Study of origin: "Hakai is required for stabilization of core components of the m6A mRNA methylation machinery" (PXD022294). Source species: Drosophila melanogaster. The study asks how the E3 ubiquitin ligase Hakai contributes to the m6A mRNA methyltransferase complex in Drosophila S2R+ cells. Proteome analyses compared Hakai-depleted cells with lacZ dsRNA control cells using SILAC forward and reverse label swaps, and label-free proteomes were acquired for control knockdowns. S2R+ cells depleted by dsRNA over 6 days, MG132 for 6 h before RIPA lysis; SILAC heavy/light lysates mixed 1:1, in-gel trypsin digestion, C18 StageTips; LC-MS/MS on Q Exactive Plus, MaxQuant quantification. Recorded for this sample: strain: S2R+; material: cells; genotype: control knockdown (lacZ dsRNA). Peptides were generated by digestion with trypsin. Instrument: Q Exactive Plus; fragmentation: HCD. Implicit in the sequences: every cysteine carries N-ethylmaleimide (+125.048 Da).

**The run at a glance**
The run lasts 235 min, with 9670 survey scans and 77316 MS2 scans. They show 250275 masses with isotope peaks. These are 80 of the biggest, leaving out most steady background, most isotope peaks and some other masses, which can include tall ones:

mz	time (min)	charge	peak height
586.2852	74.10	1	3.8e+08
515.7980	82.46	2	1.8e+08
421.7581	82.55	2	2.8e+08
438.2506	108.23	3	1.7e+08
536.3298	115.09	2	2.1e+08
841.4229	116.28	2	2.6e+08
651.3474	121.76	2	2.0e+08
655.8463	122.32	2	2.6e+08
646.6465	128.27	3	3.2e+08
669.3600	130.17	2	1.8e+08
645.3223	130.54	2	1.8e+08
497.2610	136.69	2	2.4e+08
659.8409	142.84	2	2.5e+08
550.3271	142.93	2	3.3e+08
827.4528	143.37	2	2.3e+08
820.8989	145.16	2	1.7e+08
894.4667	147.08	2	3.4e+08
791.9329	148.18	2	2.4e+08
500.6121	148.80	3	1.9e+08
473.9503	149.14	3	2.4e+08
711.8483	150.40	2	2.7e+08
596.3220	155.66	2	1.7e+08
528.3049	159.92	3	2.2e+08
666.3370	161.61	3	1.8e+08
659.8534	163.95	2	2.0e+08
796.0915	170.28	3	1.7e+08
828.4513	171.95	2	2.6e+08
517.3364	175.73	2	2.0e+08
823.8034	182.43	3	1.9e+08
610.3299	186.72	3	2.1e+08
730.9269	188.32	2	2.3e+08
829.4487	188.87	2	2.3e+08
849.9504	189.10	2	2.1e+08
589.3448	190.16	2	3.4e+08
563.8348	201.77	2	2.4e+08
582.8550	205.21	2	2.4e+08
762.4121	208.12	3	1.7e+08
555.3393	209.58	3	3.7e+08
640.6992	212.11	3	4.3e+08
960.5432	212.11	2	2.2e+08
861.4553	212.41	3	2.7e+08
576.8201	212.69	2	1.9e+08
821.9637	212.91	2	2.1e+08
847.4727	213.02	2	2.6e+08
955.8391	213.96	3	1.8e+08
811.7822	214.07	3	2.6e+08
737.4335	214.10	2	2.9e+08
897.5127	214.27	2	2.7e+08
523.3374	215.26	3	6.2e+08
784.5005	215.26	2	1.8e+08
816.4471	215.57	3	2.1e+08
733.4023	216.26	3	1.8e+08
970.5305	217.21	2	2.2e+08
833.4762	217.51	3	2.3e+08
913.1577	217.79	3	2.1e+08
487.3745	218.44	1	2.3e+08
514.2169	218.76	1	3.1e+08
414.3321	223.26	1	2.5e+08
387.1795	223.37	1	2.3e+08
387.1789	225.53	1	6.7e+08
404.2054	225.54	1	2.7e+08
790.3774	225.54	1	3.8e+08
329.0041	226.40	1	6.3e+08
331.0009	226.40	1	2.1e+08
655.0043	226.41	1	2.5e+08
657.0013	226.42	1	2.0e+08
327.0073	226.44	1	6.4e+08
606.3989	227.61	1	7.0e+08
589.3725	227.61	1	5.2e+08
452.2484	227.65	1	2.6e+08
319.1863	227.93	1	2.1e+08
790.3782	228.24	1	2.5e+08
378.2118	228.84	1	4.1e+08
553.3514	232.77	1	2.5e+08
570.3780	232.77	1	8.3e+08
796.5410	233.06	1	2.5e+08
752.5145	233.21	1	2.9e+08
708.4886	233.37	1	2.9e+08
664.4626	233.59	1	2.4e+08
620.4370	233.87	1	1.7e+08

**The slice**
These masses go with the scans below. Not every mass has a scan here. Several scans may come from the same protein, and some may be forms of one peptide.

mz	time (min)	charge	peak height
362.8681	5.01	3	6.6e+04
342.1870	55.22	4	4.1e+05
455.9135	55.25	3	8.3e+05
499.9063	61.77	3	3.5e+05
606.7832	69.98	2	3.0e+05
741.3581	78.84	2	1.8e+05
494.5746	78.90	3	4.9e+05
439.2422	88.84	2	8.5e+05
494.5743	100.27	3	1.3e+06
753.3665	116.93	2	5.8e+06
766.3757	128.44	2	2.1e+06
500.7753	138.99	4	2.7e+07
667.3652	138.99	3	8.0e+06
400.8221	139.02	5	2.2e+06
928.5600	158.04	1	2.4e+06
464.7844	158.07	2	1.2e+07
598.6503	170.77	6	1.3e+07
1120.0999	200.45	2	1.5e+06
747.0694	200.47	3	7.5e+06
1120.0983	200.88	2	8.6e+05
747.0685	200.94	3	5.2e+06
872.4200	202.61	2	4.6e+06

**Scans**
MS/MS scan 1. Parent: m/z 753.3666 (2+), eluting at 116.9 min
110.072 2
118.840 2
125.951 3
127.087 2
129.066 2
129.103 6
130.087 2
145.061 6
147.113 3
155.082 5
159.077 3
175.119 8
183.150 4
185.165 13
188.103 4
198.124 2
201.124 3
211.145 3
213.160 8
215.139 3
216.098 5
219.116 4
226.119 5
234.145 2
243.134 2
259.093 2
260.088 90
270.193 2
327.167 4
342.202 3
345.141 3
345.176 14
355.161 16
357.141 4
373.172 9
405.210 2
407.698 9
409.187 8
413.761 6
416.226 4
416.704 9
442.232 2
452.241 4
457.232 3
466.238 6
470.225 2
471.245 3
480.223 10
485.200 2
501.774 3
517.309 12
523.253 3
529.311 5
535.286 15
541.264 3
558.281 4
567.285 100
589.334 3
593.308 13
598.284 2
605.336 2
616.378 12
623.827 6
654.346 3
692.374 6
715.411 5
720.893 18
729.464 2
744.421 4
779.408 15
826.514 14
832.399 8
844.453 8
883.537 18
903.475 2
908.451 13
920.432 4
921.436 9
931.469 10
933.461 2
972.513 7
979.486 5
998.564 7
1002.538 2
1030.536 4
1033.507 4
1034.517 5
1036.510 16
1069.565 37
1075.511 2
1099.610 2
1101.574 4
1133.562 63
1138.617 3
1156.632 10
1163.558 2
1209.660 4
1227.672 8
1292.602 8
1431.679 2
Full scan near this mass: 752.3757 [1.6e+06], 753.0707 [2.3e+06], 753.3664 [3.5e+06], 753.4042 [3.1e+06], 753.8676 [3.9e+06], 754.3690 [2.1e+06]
Ions assigned: y11^2 (567.29); b3 (260.09); y11 (1133.56); y11-CH4SO (1069.57); b4-H2O (355.16); y10 (1036.51); y11-CH4SO^2 (535.29); y7 (779.41); a4 (345.18); y5 (593.31); y8 (908.45); VL-CO internal (185.17); y4 (480.22); b4 (373.17); y3 (409.19); y8-CH4SO (844.45); VL internal (213.16); y1 (175.12); y10-CH4SO (972.51); y12^2 (623.83); b2 (145.06); y6 (692.37); PGA internal (226.12); PG internal (155.08); y7-CH4SO (715.41); y9 (979.49); y5-CH4SO (529.31); y11-H2O^2 (558.28); y4-CH4SO (416.23); LP-CO internal (183.15); LP internal (211.15); PGAESV internal (541.26); GAES internal (345.14); AS internal (159.08); PG-CO internal (127.09); b5 (470.23); b7 (598.28); a5 (442.23); GA internal (129.07)
Putative peptide: SGDLPGAESVLASM[Oxidation]R
ID confidence: 0.99
Probable second peptide in the scan: LREGQTM[Oxidation]VVAGTDGPIVTQIR (3+), giving b2 (270.19); y4 (517.31); y5 (616.38); y6 (729.46); y7 (826.51); b7 (832.40); y8 (883.54); b8 (931.47); y9 (998.56); b9 (1030.54); y10 (1099.61); b10 (1101.57); y11 (1156.63); y12 (1227.67)

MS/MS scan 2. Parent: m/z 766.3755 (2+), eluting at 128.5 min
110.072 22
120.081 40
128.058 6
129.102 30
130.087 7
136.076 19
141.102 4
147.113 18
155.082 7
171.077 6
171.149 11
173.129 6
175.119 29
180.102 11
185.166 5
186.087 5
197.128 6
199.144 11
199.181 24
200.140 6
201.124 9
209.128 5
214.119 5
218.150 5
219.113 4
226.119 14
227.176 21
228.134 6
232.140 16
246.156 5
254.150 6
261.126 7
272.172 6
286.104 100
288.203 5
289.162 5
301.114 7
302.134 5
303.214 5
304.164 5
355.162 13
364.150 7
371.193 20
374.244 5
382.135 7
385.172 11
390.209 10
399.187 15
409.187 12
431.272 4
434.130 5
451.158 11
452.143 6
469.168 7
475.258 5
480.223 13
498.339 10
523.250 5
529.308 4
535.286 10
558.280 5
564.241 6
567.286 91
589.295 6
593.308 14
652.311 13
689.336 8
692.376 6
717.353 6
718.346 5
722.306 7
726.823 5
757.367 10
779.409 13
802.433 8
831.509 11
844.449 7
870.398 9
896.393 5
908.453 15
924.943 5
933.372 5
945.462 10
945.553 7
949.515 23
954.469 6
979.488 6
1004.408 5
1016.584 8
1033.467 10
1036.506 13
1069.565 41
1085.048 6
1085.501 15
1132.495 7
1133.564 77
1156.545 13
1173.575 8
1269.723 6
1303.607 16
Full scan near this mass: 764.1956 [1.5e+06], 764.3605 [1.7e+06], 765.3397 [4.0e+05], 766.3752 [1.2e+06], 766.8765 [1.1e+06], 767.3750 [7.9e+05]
Relative to scan 1, the neutral mass is about 26.02 Da heavier. Shared peaks include that scan's y5, y6, y7, y8, y9, y10, y11 and y11^2. Shifted by that mass: that scan's b2 to 171.08, b3 to 286.10, b4 to 399.19.
Ions assigned: b3 (286.10); y11^2 (567.29); y11 (1133.56); y11-CH4SO (1069.57); y1 (175.12); a4 (371.19); b4 (399.19); y8 (908.45); y5 (593.31); PGA internal (226.12); y7 (779.41); y10 (1036.51); PGAE internal (355.16); y4 (480.22); y3 (409.19); precursor-H2O^2 (757.37); y7^2 (390.21); y11-CH4SO^2 (535.29); y8-CH4SO (844.45); y9 (979.49); b2 (171.08); y6 (692.38); y11-H2O^2 (558.28); y5-CH4SO (529.31)
Putative peptide: [Delta:H(2)C(2)]-SGDLPGAESVLASM[Oxidation]R
ID confidence: 0.85

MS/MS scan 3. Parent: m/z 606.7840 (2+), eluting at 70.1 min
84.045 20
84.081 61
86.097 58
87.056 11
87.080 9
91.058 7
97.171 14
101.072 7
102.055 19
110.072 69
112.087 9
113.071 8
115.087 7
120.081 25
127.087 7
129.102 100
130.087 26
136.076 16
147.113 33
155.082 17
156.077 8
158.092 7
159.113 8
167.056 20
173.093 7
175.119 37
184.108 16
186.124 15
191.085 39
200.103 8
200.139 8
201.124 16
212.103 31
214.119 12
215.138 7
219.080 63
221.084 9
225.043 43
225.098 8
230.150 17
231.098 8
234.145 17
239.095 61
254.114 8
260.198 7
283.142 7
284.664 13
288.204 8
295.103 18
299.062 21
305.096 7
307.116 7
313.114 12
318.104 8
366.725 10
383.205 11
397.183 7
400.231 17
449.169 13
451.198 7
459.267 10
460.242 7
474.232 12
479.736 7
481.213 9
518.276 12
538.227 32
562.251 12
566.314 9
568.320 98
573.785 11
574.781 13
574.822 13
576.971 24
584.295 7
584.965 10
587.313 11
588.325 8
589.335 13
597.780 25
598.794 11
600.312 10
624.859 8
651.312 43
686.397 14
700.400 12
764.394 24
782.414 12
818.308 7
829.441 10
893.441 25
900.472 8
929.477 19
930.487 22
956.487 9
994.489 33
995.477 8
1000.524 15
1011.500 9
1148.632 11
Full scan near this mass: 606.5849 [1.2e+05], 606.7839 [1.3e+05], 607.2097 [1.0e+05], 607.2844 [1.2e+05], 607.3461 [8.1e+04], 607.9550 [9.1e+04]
Ions assigned: b2 (219.08); L/I immonium (86.10); y5 (651.31); a2 (191.09); y1 (175.12); y8 (994.49); y4 (538.23); precursor-H2O^2 (597.78); y7 (893.44); y6 (764.39); y8-CH4SO (930.49); E-H2O immonium (84.05); E immonium (102.06); b2-CH4SO (155.08); b4 (449.17); precursor-CH4SO^2 (574.78); y4-CH4SO (474.23); b5 (562.25); y6-CH4SO (700.40); y5-CH4SO (587.31); y7-CH4SO (829.44); R-NH3 immonium (112.09); y1-NH3 (158.09); y3 (451.20)
Putative peptide: M[Oxidation]ATEILSEM[Oxidation]R
ID confidence: 0.99

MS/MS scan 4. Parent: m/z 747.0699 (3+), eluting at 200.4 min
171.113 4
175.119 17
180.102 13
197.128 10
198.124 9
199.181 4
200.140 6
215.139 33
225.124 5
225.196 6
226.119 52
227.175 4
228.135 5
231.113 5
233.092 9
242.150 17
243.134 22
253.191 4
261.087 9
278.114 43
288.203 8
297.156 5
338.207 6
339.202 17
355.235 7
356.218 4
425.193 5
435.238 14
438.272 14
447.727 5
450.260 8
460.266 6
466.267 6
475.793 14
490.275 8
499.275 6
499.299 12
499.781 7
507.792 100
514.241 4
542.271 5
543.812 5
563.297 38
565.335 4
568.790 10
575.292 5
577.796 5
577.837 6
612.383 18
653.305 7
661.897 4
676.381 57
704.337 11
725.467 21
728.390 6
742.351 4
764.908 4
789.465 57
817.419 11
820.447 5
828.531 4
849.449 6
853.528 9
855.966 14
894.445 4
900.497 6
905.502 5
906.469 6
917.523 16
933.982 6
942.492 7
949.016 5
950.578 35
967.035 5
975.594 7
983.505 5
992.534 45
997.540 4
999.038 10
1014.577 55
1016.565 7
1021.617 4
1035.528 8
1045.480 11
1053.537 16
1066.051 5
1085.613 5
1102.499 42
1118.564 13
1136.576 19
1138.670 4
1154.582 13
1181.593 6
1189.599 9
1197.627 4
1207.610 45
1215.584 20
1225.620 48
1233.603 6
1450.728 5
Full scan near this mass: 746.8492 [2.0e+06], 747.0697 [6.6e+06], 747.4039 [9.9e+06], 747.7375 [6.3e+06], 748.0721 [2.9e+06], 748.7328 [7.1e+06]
Ions assigned: y8^2 (507.79); y6 (789.47); y5 (676.38); y8 (1014.58); PQ internal (226.12); b11 (1225.62); b11-H2O (1207.61); y4 (563.30); y8-CH4SO (950.58); a2 (215.14); b2 (243.13); y6-CH4SO (725.47); b10-H2O (1136.58); y5-CH4SO (612.38); PQL internal (339.20); LQ internal (242.15); y1 (175.12); b9 (1053.54); y7 (917.52); y3 (435.24); y8-CH4SO^2 (475.79); b10 (1154.58); y4-CH4SO (499.30); y17^2 (999.04); b10-H2O^2 (568.79); PQ-CO internal (198.12); y7-CH4SO (853.53); y2 (288.20); b9-H2O (1035.53); y8-NH3^2 isotope (499.78); y16^2 (942.49); LLQ internal (355.24); b7 (849.45); b4-H2O (466.27); y8-NH3^2 (499.28); y7-NH3 (900.50); y16-NH3^2 (933.98); b8 (906.47); b3-H2O (338.21); QV-CO internal (200.14); y9 (1085.61); b2-H2O (225.12); b13 (1450.73); QV internal (228.14); b10^2 (577.80); y17-CH4SO^2 (967.04); APQ internal (297.16); LL internal (227.18); LL-CO internal (199.18); a11 (1197.63); y9-CH4SO (1021.62); b5-H2O (565.34); b3 (356.22)
Putative peptide: ELLQVEHGFTAPQLLQM[Oxidation]LR
ID confidence: 0.99

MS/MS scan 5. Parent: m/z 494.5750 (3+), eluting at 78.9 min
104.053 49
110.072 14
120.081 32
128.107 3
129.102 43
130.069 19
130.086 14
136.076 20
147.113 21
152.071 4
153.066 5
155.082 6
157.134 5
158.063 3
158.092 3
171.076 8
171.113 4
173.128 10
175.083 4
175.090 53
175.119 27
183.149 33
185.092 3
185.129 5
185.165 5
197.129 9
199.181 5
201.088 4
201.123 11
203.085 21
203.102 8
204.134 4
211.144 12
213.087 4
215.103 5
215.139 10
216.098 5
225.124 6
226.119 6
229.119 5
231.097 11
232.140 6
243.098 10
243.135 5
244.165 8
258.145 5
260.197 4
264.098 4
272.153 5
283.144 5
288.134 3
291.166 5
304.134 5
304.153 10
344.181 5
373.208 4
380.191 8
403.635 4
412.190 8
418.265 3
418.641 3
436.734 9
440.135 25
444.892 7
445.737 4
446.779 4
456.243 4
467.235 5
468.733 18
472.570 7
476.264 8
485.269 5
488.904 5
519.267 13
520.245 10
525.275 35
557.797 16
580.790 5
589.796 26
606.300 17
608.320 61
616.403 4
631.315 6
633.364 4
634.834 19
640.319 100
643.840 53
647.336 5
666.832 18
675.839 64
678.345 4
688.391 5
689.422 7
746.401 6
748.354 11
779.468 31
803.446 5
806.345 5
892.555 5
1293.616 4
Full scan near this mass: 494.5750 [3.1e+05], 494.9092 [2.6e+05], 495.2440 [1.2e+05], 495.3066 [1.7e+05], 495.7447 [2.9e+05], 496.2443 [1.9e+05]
Ions assigned: y10^2 (640.32); y11^2 (675.84); y10-CH4SO^2 (608.32); y11-CH4SO^2 (643.84); a2 (175.09); M immonium (104.05); y8^2 (525.28); y1 (175.12); y9^2 (589.80); b2 (203.09); y7^2 (468.73); y11-H2O^2 (666.83); y9-CH4SO^2 (557.80); y4^2 (304.15); y7-CH4SO^2 (436.73); y6^2 (412.19); y6-CH4SO^2 (380.19); y10-H2O^2 (631.32); precursor-NH3^3 (488.90); b3 (304.13); y9-H2O^2 (580.79); y6-NH3 (806.35); y4-CH4SO^2 (272.15); TEI internal (344.18); y1-NH3 (158.09)
Putative peptide: MATEILSEM[Oxidation]RER
ID confidence: 0.99

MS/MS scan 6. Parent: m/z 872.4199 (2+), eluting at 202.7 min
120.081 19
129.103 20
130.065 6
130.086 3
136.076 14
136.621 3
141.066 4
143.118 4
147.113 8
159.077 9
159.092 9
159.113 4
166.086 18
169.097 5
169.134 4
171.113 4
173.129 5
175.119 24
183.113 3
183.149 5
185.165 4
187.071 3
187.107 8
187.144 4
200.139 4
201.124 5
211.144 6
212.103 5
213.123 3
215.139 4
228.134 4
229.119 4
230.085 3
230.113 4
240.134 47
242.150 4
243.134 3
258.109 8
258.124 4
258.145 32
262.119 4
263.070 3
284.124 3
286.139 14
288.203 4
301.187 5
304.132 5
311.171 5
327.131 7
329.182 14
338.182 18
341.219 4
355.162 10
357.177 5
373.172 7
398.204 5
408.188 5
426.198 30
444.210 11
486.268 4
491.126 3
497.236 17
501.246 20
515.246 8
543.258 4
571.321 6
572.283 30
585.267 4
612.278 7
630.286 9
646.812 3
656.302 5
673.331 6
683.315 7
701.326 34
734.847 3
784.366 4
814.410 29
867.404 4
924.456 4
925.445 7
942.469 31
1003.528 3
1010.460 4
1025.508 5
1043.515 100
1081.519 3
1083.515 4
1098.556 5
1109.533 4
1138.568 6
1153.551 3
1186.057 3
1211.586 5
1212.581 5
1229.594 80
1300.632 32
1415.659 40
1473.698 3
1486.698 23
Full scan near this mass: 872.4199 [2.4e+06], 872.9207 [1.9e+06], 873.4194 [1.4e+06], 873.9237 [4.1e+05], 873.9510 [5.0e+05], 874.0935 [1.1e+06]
Ions assigned: b10 (1043.52); y9 (1229.59); b3-H2O (240.13); y11 (1415.66); b7 (701.33); b3 (258.15); y10 (1300.63); y7 (942.47); b5-H2O (426.20); y4 (572.28); y6 (814.41); y1 (175.12); y12 (1486.70); y3 (501.25); y2 (338.18); b6-H2O (497.24); Y immonium (136.08); b4 (329.18); VAD internal (286.14); b5 (444.21); b2 (159.08); W immonium (159.09); ADA internal (258.11); b6 (515.25); SV internal (187.11); SVAD internal (373.17); b7-H2O (683.32); y7-NH3 (925.45); a7 (673.33); a4 (301.19); TQ-H2O internal (212.10); y9-H2O isotope (1212.58); b4-H2O (311.17); SV-H2O internal (169.10); y9-H2O (1211.59); VADA internal (357.18); b10-H2O (1025.51); VA internal (171.11); QL internal (242.15); TQ internal (230.11); LE-CO internal (215.14); AW internal (258.12); y7-H2O (924.46); b8-H2O (784.37); b2-H2O (141.07); VA-CO internal (143.12); SV-CO internal (159.11); AD internal (187.07); LE internal (243.13); y12-H2O^2 (734.85)
Putative peptide: ASVADAWTQLEAYYR
ID confidence: 0.99

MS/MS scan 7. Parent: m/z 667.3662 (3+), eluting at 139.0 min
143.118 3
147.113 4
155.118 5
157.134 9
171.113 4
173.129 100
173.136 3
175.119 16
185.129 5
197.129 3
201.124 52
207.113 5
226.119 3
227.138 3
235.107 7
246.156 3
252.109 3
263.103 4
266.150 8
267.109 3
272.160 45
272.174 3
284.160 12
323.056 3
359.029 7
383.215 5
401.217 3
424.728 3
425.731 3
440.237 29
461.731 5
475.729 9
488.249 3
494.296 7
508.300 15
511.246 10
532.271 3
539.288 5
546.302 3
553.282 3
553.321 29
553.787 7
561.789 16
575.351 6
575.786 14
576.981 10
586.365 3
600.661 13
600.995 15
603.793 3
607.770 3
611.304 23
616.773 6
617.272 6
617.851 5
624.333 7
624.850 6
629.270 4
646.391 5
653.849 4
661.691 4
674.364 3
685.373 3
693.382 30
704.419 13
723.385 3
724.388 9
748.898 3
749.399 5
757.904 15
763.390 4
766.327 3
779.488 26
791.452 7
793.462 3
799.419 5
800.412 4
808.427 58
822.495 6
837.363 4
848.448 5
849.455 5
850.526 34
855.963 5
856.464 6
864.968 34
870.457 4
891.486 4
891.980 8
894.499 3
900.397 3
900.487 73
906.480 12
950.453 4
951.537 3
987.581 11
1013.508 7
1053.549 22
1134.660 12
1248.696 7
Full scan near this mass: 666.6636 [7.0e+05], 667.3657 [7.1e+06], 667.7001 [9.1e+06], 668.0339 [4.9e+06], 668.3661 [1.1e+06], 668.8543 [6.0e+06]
Ions assigned: a2 (173.13); y16^2 (900.49); y14^2 (808.43); b2 (201.12); b3 (272.16); y15^2 (864.97); y8 (850.53); y12^2 (693.38); y4 (440.24); y5 (553.32); y7 (779.49); b11^2 (611.30); y1 (175.12); y16^3 isotope (601.00); y13^2 (757.90); b10^2 (575.79); y16^3 (600.66); y10 (1134.66); y9 (987.58); y15^3 (576.98); LA-CO internal (157.13); b13^2 (724.39); y16-NH3^2 (891.98); b9 (1013.51); y9^2 (494.30); y11 (1248.70); y11^2 (624.85); y15-H2O^2 isotope (856.46); y3 (383.22); LA internal (185.13); y15-H2O^2 (855.96); y14-H2O^2 (799.42); y13-H2O^2 isotope (749.40); LG internal (171.11); y16-H2O^2 (891.49); precursor-NH3^3 (661.69); HN internal (252.11); LG-CO internal (143.12); EH internal (267.11); y2 (246.16); y13-H2O^2 (748.90)
Putative peptide: SLALTEHNFHALLLGHAR
ID confidence: 0.99

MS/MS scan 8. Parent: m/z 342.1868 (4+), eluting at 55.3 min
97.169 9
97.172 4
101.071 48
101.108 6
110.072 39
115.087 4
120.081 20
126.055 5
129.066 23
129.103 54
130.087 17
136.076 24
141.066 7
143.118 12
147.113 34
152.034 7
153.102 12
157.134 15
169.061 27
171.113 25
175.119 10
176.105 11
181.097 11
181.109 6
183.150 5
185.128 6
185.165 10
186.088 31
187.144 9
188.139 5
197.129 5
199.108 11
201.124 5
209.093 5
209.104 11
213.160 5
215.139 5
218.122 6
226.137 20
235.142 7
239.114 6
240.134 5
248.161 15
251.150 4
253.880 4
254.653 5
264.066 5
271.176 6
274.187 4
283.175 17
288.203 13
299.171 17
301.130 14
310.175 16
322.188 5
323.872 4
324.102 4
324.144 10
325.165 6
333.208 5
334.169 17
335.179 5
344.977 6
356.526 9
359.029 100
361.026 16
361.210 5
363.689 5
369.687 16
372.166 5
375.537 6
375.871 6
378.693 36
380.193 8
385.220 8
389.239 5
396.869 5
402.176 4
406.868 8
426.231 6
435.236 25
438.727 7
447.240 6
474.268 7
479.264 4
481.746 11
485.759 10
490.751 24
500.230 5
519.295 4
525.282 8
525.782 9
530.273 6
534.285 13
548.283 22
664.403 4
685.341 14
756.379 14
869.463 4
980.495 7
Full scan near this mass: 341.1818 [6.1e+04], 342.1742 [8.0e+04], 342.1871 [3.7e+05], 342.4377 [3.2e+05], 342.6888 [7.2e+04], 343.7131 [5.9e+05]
Ions assigned: y1-H2O (129.10); Q immonium (101.07); H immonium (110.07); y6^2 (378.69); y1 (147.11); y7^2 (435.24); b2 (171.11); Y immonium (136.08); y4 (548.28); y5-H2O^2 (334.17); b3 (299.17); y1-NH3 (130.09); y6-H2O^2 (369.69); y2 (248.16); y5 (685.34); y6 (756.38); y9^2 (534.29); b2-H2O (153.10); a2 (143.12); y8^2 (485.76); y9-H2O^2 isotope (525.78); y9^3 (356.53); y9-H2O^2 (525.28); y3 (385.22); y7-H2O^2 (426.23); y4-H2O (530.27); K immonium (101.11); a3 (271.18); LAH internal (322.19); AHY internal (372.17); YHT internal (402.18); y7 (869.46); b5-H2O (479.26)
Putative peptide: LGQPTLAHYHTK
ID confidence: 0.99

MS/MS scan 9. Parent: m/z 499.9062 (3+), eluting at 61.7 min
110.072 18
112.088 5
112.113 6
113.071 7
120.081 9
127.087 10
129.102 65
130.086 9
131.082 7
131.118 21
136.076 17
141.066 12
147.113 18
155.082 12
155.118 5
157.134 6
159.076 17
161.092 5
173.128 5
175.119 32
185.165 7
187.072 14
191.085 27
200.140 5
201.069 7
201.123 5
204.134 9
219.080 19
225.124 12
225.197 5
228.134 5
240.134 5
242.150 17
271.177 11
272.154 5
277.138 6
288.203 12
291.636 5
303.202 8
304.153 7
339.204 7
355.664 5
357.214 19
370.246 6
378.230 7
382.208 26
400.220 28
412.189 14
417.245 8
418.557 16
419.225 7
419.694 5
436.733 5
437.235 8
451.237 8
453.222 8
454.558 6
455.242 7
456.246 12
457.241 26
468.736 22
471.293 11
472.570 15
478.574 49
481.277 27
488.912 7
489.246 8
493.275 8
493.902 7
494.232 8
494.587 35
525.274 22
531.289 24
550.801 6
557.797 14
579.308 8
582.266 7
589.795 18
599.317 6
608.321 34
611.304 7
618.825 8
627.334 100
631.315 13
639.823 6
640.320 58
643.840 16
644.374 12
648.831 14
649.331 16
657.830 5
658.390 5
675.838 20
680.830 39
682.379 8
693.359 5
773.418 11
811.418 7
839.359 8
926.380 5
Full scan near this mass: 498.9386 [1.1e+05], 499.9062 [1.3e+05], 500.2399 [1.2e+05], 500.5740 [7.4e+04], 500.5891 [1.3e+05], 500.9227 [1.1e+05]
Relative to scan 5, this peptide measures about 15.99 Da heavier. Shared peaks include scan 5's y1, y4^2, y6^2, y7^2, y8^2, y9^2, y10^2 and y11^2. Moved by the same mass: that scan's b2 to 219.08.
Ions assigned: y10^2 (640.32); precursor-CH4SO^3 (478.57); y10-CH4SO^2 (608.32); y1 (175.12); a2 (191.09); y8^2 (525.27); y7^2 (468.74); y11^2 (675.84); b2 (219.08); y9^2 (589.80); y11-CH4SO^2 (643.84); y6^2 (412.19); y9-CH4SO^2 (557.80); y10-H2O^2 (631.32); b2-CH4SO (155.08); precursor-NH3^3 (494.23); y8-CH4SO^2 (493.28); b2-H2O (201.07); y4^2 (304.15); precursor-H2O^3 (493.90); y7-CH4SO^2 (436.73); R-NH3 immonium (112.09); y4-CH4SO^2 (272.15)
Putative peptide: M[Oxidation]ATEILSEM[Oxidation]RER
ID confidence: 0.99

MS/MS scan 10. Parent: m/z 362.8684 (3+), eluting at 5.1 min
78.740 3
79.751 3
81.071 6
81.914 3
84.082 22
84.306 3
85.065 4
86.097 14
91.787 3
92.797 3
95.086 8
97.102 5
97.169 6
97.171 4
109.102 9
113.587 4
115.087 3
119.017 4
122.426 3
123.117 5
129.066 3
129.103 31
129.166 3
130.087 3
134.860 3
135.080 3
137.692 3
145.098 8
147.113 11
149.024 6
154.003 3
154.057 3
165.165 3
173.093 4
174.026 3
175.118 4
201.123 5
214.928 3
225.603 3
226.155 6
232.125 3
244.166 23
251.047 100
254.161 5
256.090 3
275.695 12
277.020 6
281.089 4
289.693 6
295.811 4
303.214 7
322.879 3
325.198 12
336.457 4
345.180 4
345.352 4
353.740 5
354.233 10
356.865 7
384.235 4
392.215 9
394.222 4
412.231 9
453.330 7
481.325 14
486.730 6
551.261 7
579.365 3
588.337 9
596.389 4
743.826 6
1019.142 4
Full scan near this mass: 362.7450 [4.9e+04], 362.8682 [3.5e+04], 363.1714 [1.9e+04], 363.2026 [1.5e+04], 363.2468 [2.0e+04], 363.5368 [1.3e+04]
Ions assigned: y1-H2O (129.10); y2 (244.17); K-NH3 immonium (84.08); b3 (325.20); y1 (147.11); b4 (412.23); y5 (588.34); precursor-H2O^3 (356.87); y2-H2O (226.16); b2 (254.16); b4-H2O (394.22); a4 (384.24); y1-NH3 (130.09)
Putative peptide: RPASSSEKPK
ID confidence: 0.95

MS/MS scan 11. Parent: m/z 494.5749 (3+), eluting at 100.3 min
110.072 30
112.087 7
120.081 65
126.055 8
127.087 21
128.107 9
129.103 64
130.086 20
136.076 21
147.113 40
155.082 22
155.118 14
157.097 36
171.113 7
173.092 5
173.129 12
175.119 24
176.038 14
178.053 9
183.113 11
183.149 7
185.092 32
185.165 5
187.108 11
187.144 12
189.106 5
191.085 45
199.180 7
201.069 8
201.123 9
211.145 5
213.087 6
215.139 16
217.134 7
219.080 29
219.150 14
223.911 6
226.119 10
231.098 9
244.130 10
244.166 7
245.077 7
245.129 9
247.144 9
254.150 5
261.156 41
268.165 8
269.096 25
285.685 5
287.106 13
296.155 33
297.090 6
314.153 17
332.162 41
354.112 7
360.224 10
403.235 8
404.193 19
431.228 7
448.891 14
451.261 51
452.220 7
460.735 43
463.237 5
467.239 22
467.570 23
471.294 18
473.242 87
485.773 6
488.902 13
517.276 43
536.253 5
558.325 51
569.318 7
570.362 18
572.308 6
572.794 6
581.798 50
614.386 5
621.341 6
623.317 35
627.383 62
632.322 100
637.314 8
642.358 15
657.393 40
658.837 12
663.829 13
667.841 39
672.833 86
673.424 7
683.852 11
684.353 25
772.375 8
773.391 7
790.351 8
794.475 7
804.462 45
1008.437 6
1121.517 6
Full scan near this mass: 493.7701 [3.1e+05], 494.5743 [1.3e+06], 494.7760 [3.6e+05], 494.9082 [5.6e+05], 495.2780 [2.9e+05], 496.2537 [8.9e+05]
Relative to scan 9, this peptide measures about 15.99 Da lighter. The peaks in common include scan 9's b2 and y1. Moved by the same mass, divided by the ion's charge: that scan's y4^2 to 296.16, y6^2 to 404.19, y7^2 to 460.74, y8^2 to 517.28, y9^2 to 581.80.
Ions assigned: y10^2 (632.32); precursor-CH4SO^3 (473.24); y9^2 (581.80); a2 (191.09); y7^2 (460.74); y8^2 (517.28); y11^2 (667.84); y10-H2O^2 (623.32); y4^2 (296.16); b2 (219.08); y1 (175.12); b2-CH4SO (155.08); y6^2 (404.19); precursor-NH3^3 (488.90); y11-H2O^2 (658.84); b2-H2O (201.07); y6-NH3 (790.35); y7-NH3^2 (452.22); R-NH3 immonium (112.09); y9-H2O^2 (572.79)
Putative peptide: M[Oxidation]ATEILSEMRER
ID confidence: 0.99

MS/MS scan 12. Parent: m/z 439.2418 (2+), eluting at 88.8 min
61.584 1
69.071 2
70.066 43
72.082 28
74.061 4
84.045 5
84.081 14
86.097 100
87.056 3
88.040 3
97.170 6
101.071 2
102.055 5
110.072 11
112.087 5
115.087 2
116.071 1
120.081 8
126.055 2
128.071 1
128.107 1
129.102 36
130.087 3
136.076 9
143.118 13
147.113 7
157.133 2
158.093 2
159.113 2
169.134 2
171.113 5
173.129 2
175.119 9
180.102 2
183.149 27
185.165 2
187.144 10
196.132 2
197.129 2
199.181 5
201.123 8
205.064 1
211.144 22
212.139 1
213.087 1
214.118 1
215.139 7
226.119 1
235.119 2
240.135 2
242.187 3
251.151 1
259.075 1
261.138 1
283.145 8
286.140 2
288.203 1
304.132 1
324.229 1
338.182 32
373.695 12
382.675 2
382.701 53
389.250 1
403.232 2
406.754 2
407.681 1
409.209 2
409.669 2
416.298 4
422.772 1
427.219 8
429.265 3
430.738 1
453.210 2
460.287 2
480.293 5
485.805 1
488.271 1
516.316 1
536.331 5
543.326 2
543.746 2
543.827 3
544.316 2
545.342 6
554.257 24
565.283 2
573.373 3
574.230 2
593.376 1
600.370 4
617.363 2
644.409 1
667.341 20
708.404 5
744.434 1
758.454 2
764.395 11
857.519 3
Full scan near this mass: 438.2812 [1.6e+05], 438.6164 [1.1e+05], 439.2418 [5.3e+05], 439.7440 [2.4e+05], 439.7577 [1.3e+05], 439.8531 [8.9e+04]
Ions assigned: L/I immonium (86.10); y6^2 (382.70); P immonium (70.07); y2 (338.18); a2 (183.15); y4 (554.26); b2 (211.14); y5 (667.34); y6-H2O^2 (373.70); y6 (764.40); LT-CO internal (187.14); y1 (175.12); Y immonium (136.08); PLTD internal (427.22); LT internal (215.14); R-NH3 immonium (112.09); T immonium (74.06); D immonium (88.04); y3 (453.21); LT-H2O internal (197.13); y1-NH3 (158.09); b3 (324.23)
Putative peptide: LPLTDYR
ID confidence: 0.99

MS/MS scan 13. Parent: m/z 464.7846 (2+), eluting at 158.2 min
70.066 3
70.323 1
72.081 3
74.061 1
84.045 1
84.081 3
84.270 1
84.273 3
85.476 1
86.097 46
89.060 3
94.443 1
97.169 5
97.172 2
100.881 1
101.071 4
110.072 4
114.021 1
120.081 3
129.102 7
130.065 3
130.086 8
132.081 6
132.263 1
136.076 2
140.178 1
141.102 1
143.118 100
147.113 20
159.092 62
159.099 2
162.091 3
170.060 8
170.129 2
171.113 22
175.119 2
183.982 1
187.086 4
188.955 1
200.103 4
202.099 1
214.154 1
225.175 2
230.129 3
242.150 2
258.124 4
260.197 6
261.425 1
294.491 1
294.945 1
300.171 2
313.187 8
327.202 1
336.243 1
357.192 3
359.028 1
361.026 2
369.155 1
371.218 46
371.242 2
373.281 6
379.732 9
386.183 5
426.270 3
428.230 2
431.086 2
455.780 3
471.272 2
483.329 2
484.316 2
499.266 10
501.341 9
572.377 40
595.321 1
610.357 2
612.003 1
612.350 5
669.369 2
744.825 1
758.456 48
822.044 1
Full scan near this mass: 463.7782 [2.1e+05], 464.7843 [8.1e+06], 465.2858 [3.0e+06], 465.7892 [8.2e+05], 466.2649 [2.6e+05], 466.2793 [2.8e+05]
Ions assigned: a2 (143.12); W immonium (159.09); y6 (758.46); y6-NH3^2 (371.22); L/I immonium (86.10); y5 (572.38); b2 (171.11); y1 (147.11); LWAQ internal (499.27); y6^2 (379.73); y4 (501.34); AQL internal (313.19); y1-NH3 (130.09); y1-H2O (129.10); y3 (373.28); y2 (260.20); WAQ internal (386.18); AQ internal (200.10); Q immonium (101.07); WA internal (258.12); K-NH3 immonium (84.08); AQLI internal (426.27); b3 (357.19); WA-CO internal (230.13); precursor-H2O^2 (455.78); y4-NH3 (484.32); y4-H2O (483.33); b4 (428.23); b6 (669.37); LW internal (300.17); QL internal (242.15); Q-NH3 immonium (84.05); QL-CO internal (214.15)
Putative peptide: GLWAQLIK
ID confidence: 0.99

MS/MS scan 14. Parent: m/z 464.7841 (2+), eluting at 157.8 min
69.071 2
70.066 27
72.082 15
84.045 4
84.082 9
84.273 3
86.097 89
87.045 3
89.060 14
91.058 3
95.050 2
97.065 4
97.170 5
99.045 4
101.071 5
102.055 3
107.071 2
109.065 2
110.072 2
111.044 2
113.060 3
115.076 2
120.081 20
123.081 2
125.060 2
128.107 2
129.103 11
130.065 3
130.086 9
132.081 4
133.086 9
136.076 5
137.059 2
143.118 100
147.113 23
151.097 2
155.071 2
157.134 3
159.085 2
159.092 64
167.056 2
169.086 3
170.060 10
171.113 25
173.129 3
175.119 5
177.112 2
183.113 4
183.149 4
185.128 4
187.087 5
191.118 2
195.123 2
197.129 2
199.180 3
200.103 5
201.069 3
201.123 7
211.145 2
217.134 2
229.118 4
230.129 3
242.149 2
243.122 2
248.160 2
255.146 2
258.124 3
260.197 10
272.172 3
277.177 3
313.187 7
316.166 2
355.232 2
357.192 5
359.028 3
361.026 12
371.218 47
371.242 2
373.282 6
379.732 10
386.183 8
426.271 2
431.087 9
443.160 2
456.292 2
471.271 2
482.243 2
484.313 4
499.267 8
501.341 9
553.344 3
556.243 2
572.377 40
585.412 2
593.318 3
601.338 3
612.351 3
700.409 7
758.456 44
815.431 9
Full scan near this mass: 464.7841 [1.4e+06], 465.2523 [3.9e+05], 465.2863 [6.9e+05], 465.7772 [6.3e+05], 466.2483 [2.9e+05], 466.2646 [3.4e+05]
The same precursor as scan 13 and at about the same time. Recurring here: scan 13's b3, y1, y2, y3, y4, y5, y6 and y6^2.
Ions assigned: a2 (143.12); L/I immonium (86.10); W immonium (159.09); y6-NH3^2 (371.22); y6 (758.46); y5 (572.38); b2 (171.11); y1 (147.11); y1-H2O (129.10); y2 (260.20); y6^2 (379.73); y1-NH3 (130.09); y4 (501.34); K-NH3 immonium (84.08); WAQ internal (386.18); LWAQ internal (499.27); AQL internal (313.19); y3 (373.28); AQ internal (200.10); Q immonium (101.07); b3 (357.19); Q-NH3 immonium (84.05); y4-NH3 (484.31); WA-CO internal (230.13); WA internal (258.12); QL internal (242.15); AQLI internal (426.27); QLI internal (355.23)
Putative peptide: GLWAQLIK
ID confidence: 0.99

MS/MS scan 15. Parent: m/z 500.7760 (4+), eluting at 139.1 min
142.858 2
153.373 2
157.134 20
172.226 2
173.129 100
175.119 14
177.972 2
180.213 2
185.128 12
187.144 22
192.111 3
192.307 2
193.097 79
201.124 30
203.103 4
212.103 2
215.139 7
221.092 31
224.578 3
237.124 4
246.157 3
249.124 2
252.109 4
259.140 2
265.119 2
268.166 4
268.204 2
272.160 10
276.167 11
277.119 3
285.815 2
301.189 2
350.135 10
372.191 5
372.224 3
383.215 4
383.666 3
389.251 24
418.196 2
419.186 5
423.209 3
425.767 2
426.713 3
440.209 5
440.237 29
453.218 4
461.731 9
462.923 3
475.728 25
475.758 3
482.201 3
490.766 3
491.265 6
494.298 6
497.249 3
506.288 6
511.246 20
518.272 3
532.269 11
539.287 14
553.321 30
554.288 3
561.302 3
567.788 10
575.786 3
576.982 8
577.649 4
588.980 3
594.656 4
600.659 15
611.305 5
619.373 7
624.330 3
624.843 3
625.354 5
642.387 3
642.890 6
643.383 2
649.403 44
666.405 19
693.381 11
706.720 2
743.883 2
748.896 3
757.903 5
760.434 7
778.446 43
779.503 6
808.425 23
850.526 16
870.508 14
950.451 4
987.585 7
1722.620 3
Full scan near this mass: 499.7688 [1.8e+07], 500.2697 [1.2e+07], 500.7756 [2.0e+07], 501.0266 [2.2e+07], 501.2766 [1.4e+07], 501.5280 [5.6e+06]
The same neutral mass as scan 7, at another charge and at about the same time. Shared peaks include that scan's y8, y9, y9^2, y12^2, y13^2, y14^2, y15^3 and y16^3.
Ions assigned: a2 (173.13); b2 (201.12); y5 (553.32); y4 (440.24); y14^2 (808.43); LT-CO internal (187.14); LA-CO internal (157.13); y6 (666.41); y8 (850.53); y16^3 (600.66); y1 (175.12); y14^3 (539.29); LA internal (185.13); y12^2 (693.38); b3 (272.16); y15^3 (576.98); y9 (987.59); LT internal (215.14); y9^2 (494.30); y13^2 (757.90); b11^2 (611.31); y3 (383.22); HN internal (252.11); y13-H2O^2 (748.90); y2 (246.16); y4-NH3 (423.21); b10^2 (575.79); TEHN internal (482.20); y3^2 (192.11); y8^2 (425.77)
Putative peptide: SLALTEHNFHALLLGHAR
ID confidence: 0.99
Probable second peptide in the scan: GYEFLLTR (2+), giving b2 (221.09); y2 (276.17); b3 (350.14); y3 (389.25); y5 (649.40); y6 (778.45)

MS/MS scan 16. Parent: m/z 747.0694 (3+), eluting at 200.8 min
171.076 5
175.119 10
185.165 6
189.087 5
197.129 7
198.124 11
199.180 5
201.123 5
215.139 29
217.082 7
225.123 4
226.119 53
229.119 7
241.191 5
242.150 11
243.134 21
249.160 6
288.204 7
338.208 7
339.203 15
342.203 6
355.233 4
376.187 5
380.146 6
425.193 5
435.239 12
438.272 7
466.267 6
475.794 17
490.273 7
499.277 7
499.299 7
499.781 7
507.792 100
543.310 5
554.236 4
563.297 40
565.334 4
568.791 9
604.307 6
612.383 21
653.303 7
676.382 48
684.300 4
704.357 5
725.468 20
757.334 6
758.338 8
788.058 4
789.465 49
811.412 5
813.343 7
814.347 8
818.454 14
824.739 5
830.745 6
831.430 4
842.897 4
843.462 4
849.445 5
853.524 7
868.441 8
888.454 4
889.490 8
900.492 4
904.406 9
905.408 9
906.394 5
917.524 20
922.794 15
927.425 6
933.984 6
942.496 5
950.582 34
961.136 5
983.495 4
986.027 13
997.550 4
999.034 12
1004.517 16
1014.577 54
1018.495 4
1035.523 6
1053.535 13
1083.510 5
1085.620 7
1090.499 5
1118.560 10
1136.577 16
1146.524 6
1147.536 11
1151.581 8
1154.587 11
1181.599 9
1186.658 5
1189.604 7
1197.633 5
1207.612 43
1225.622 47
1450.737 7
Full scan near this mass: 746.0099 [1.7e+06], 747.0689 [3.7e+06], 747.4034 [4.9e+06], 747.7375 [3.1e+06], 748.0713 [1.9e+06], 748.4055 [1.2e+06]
The same precursor as scan 4 and at about the same time. Recurring here: scan 4's y5, y6, y7, y8, y8^2, y9, y16^2 and y17^2.
Ions assigned: y8^2 (507.79); y8 (1014.58); PQ internal (226.12); y6 (789.47); y5 (676.38); b11 (1225.62); b11-H2O (1207.61); y4 (563.30); y8-CH4SO (950.58); a2 (215.14); b2 (243.13); y5-CH4SO (612.38); y7 (917.52); y6-CH4SO (725.47); y8-CH4SO^2 (475.79); b10-H2O (1136.58); PQL internal (339.20); b9 (1053.54); y17^2 (999.03); y3 (435.24); b10 (1154.59); PQ-CO internal (198.12); LQ internal (242.15); y1 (175.12); b10-H2O^2 (568.79); y2 (288.20); b3-H2O (338.21); y8-NH3^2 isotope (499.78); y4-CH4SO (499.30); y9 (1085.62); VE internal (229.12); b13 (1450.74); y7-CH4SO (853.52); y8-NH3^2 (499.28); b9-H2O (1035.52); b4-H2O (466.27); b11-H2O^2 (604.31); y16-NH3^2 (933.98); a11 (1197.63); y9^2 (543.31); VE-CO internal (201.12); y10 (1186.66); y16^2 (942.50); b7 (849.45); b2-H2O (225.12); b7-H2O (831.43); b5-H2O (565.33); LLQ internal (355.23); y7-NH3 (900.49); b8-H2O (888.45); y8-NH3 (997.55)
Putative peptide: ELLQVEHGFTAPQLLQM[Oxidation]LR
ID confidence: 0.99

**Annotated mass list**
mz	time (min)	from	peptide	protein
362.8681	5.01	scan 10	RPASSSEKPK	MIP04818p (C3KGM3)
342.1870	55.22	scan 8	LGQPTLAHYHTK	MIP04818p (C3KGM3)
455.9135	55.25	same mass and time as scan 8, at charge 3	LGQPTLAHYHTK	MIP04818p (C3KGM3)
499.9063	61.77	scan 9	M[Oxidation]ATEILSEM[Oxidation]RER	MIP04818p (C3KGM3)
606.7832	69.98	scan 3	M[Oxidation]ATEILSEM[Oxidation]R	MIP04818p (C3KGM3)
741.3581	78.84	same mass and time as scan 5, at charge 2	MATEILSEM[Oxidation]RER	MIP04818p (C3KGM3)
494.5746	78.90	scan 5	MATEILSEM[Oxidation]RER	MIP04818p (C3KGM3)
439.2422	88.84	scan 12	LPLTDYR	MIP04818p (C3KGM3)
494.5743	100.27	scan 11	M[Oxidation]ATEILSEMRER	MIP04818p (C3KGM3)
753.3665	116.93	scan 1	SGDLPGAESVLASM[Oxidation]R	MIP04818p (C3KGM3)
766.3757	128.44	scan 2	[Delta:H(2)C(2)]-SGDLPGAESVLASM[Oxidation]R	MIP04818p (C3KGM3)
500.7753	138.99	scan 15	SLALTEHNFHALLLGHAR	MIP04818p (C3KGM3)
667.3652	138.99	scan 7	SLALTEHNFHALLLGHAR	MIP04818p (C3KGM3)
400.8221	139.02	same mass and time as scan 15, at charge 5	SLALTEHNFHALLLGHAR	MIP04818p (C3KGM3)
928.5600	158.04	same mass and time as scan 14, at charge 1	GLWAQLIK	MIP04818p (C3KGM3)
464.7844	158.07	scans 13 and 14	GLWAQLIK	MIP04818p (C3KGM3)
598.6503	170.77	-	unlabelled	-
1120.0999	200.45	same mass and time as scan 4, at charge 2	ELLQVEHGFTAPQLLQM[Oxidation]LR	MIP04818p (C3KGM3)
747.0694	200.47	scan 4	ELLQVEHGFTAPQLLQM[Oxidation]LR	MIP04818p (C3KGM3)
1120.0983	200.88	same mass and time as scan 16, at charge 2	ELLQVEHGFTAPQLLQM[Oxidation]LR	MIP04818p (C3KGM3)
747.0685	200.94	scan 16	ELLQVEHGFTAPQLLQM[Oxidation]LR	MIP04818p (C3KGM3)
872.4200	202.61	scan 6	ASVADAWTQLEAYYR	MIP04818p (C3KGM3)

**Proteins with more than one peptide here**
- Scans 1, 2, 3, 4, 5, 6, 7, 8, 9, 10, 11, 12, 13, 14, 15 and 16: 10 peptides of MIP04818p (CG14786-RA, C3KGM3). These scans cover residues 88-112, 169-188, 197-203, 236-280 and 309-327 of its 1092 residues.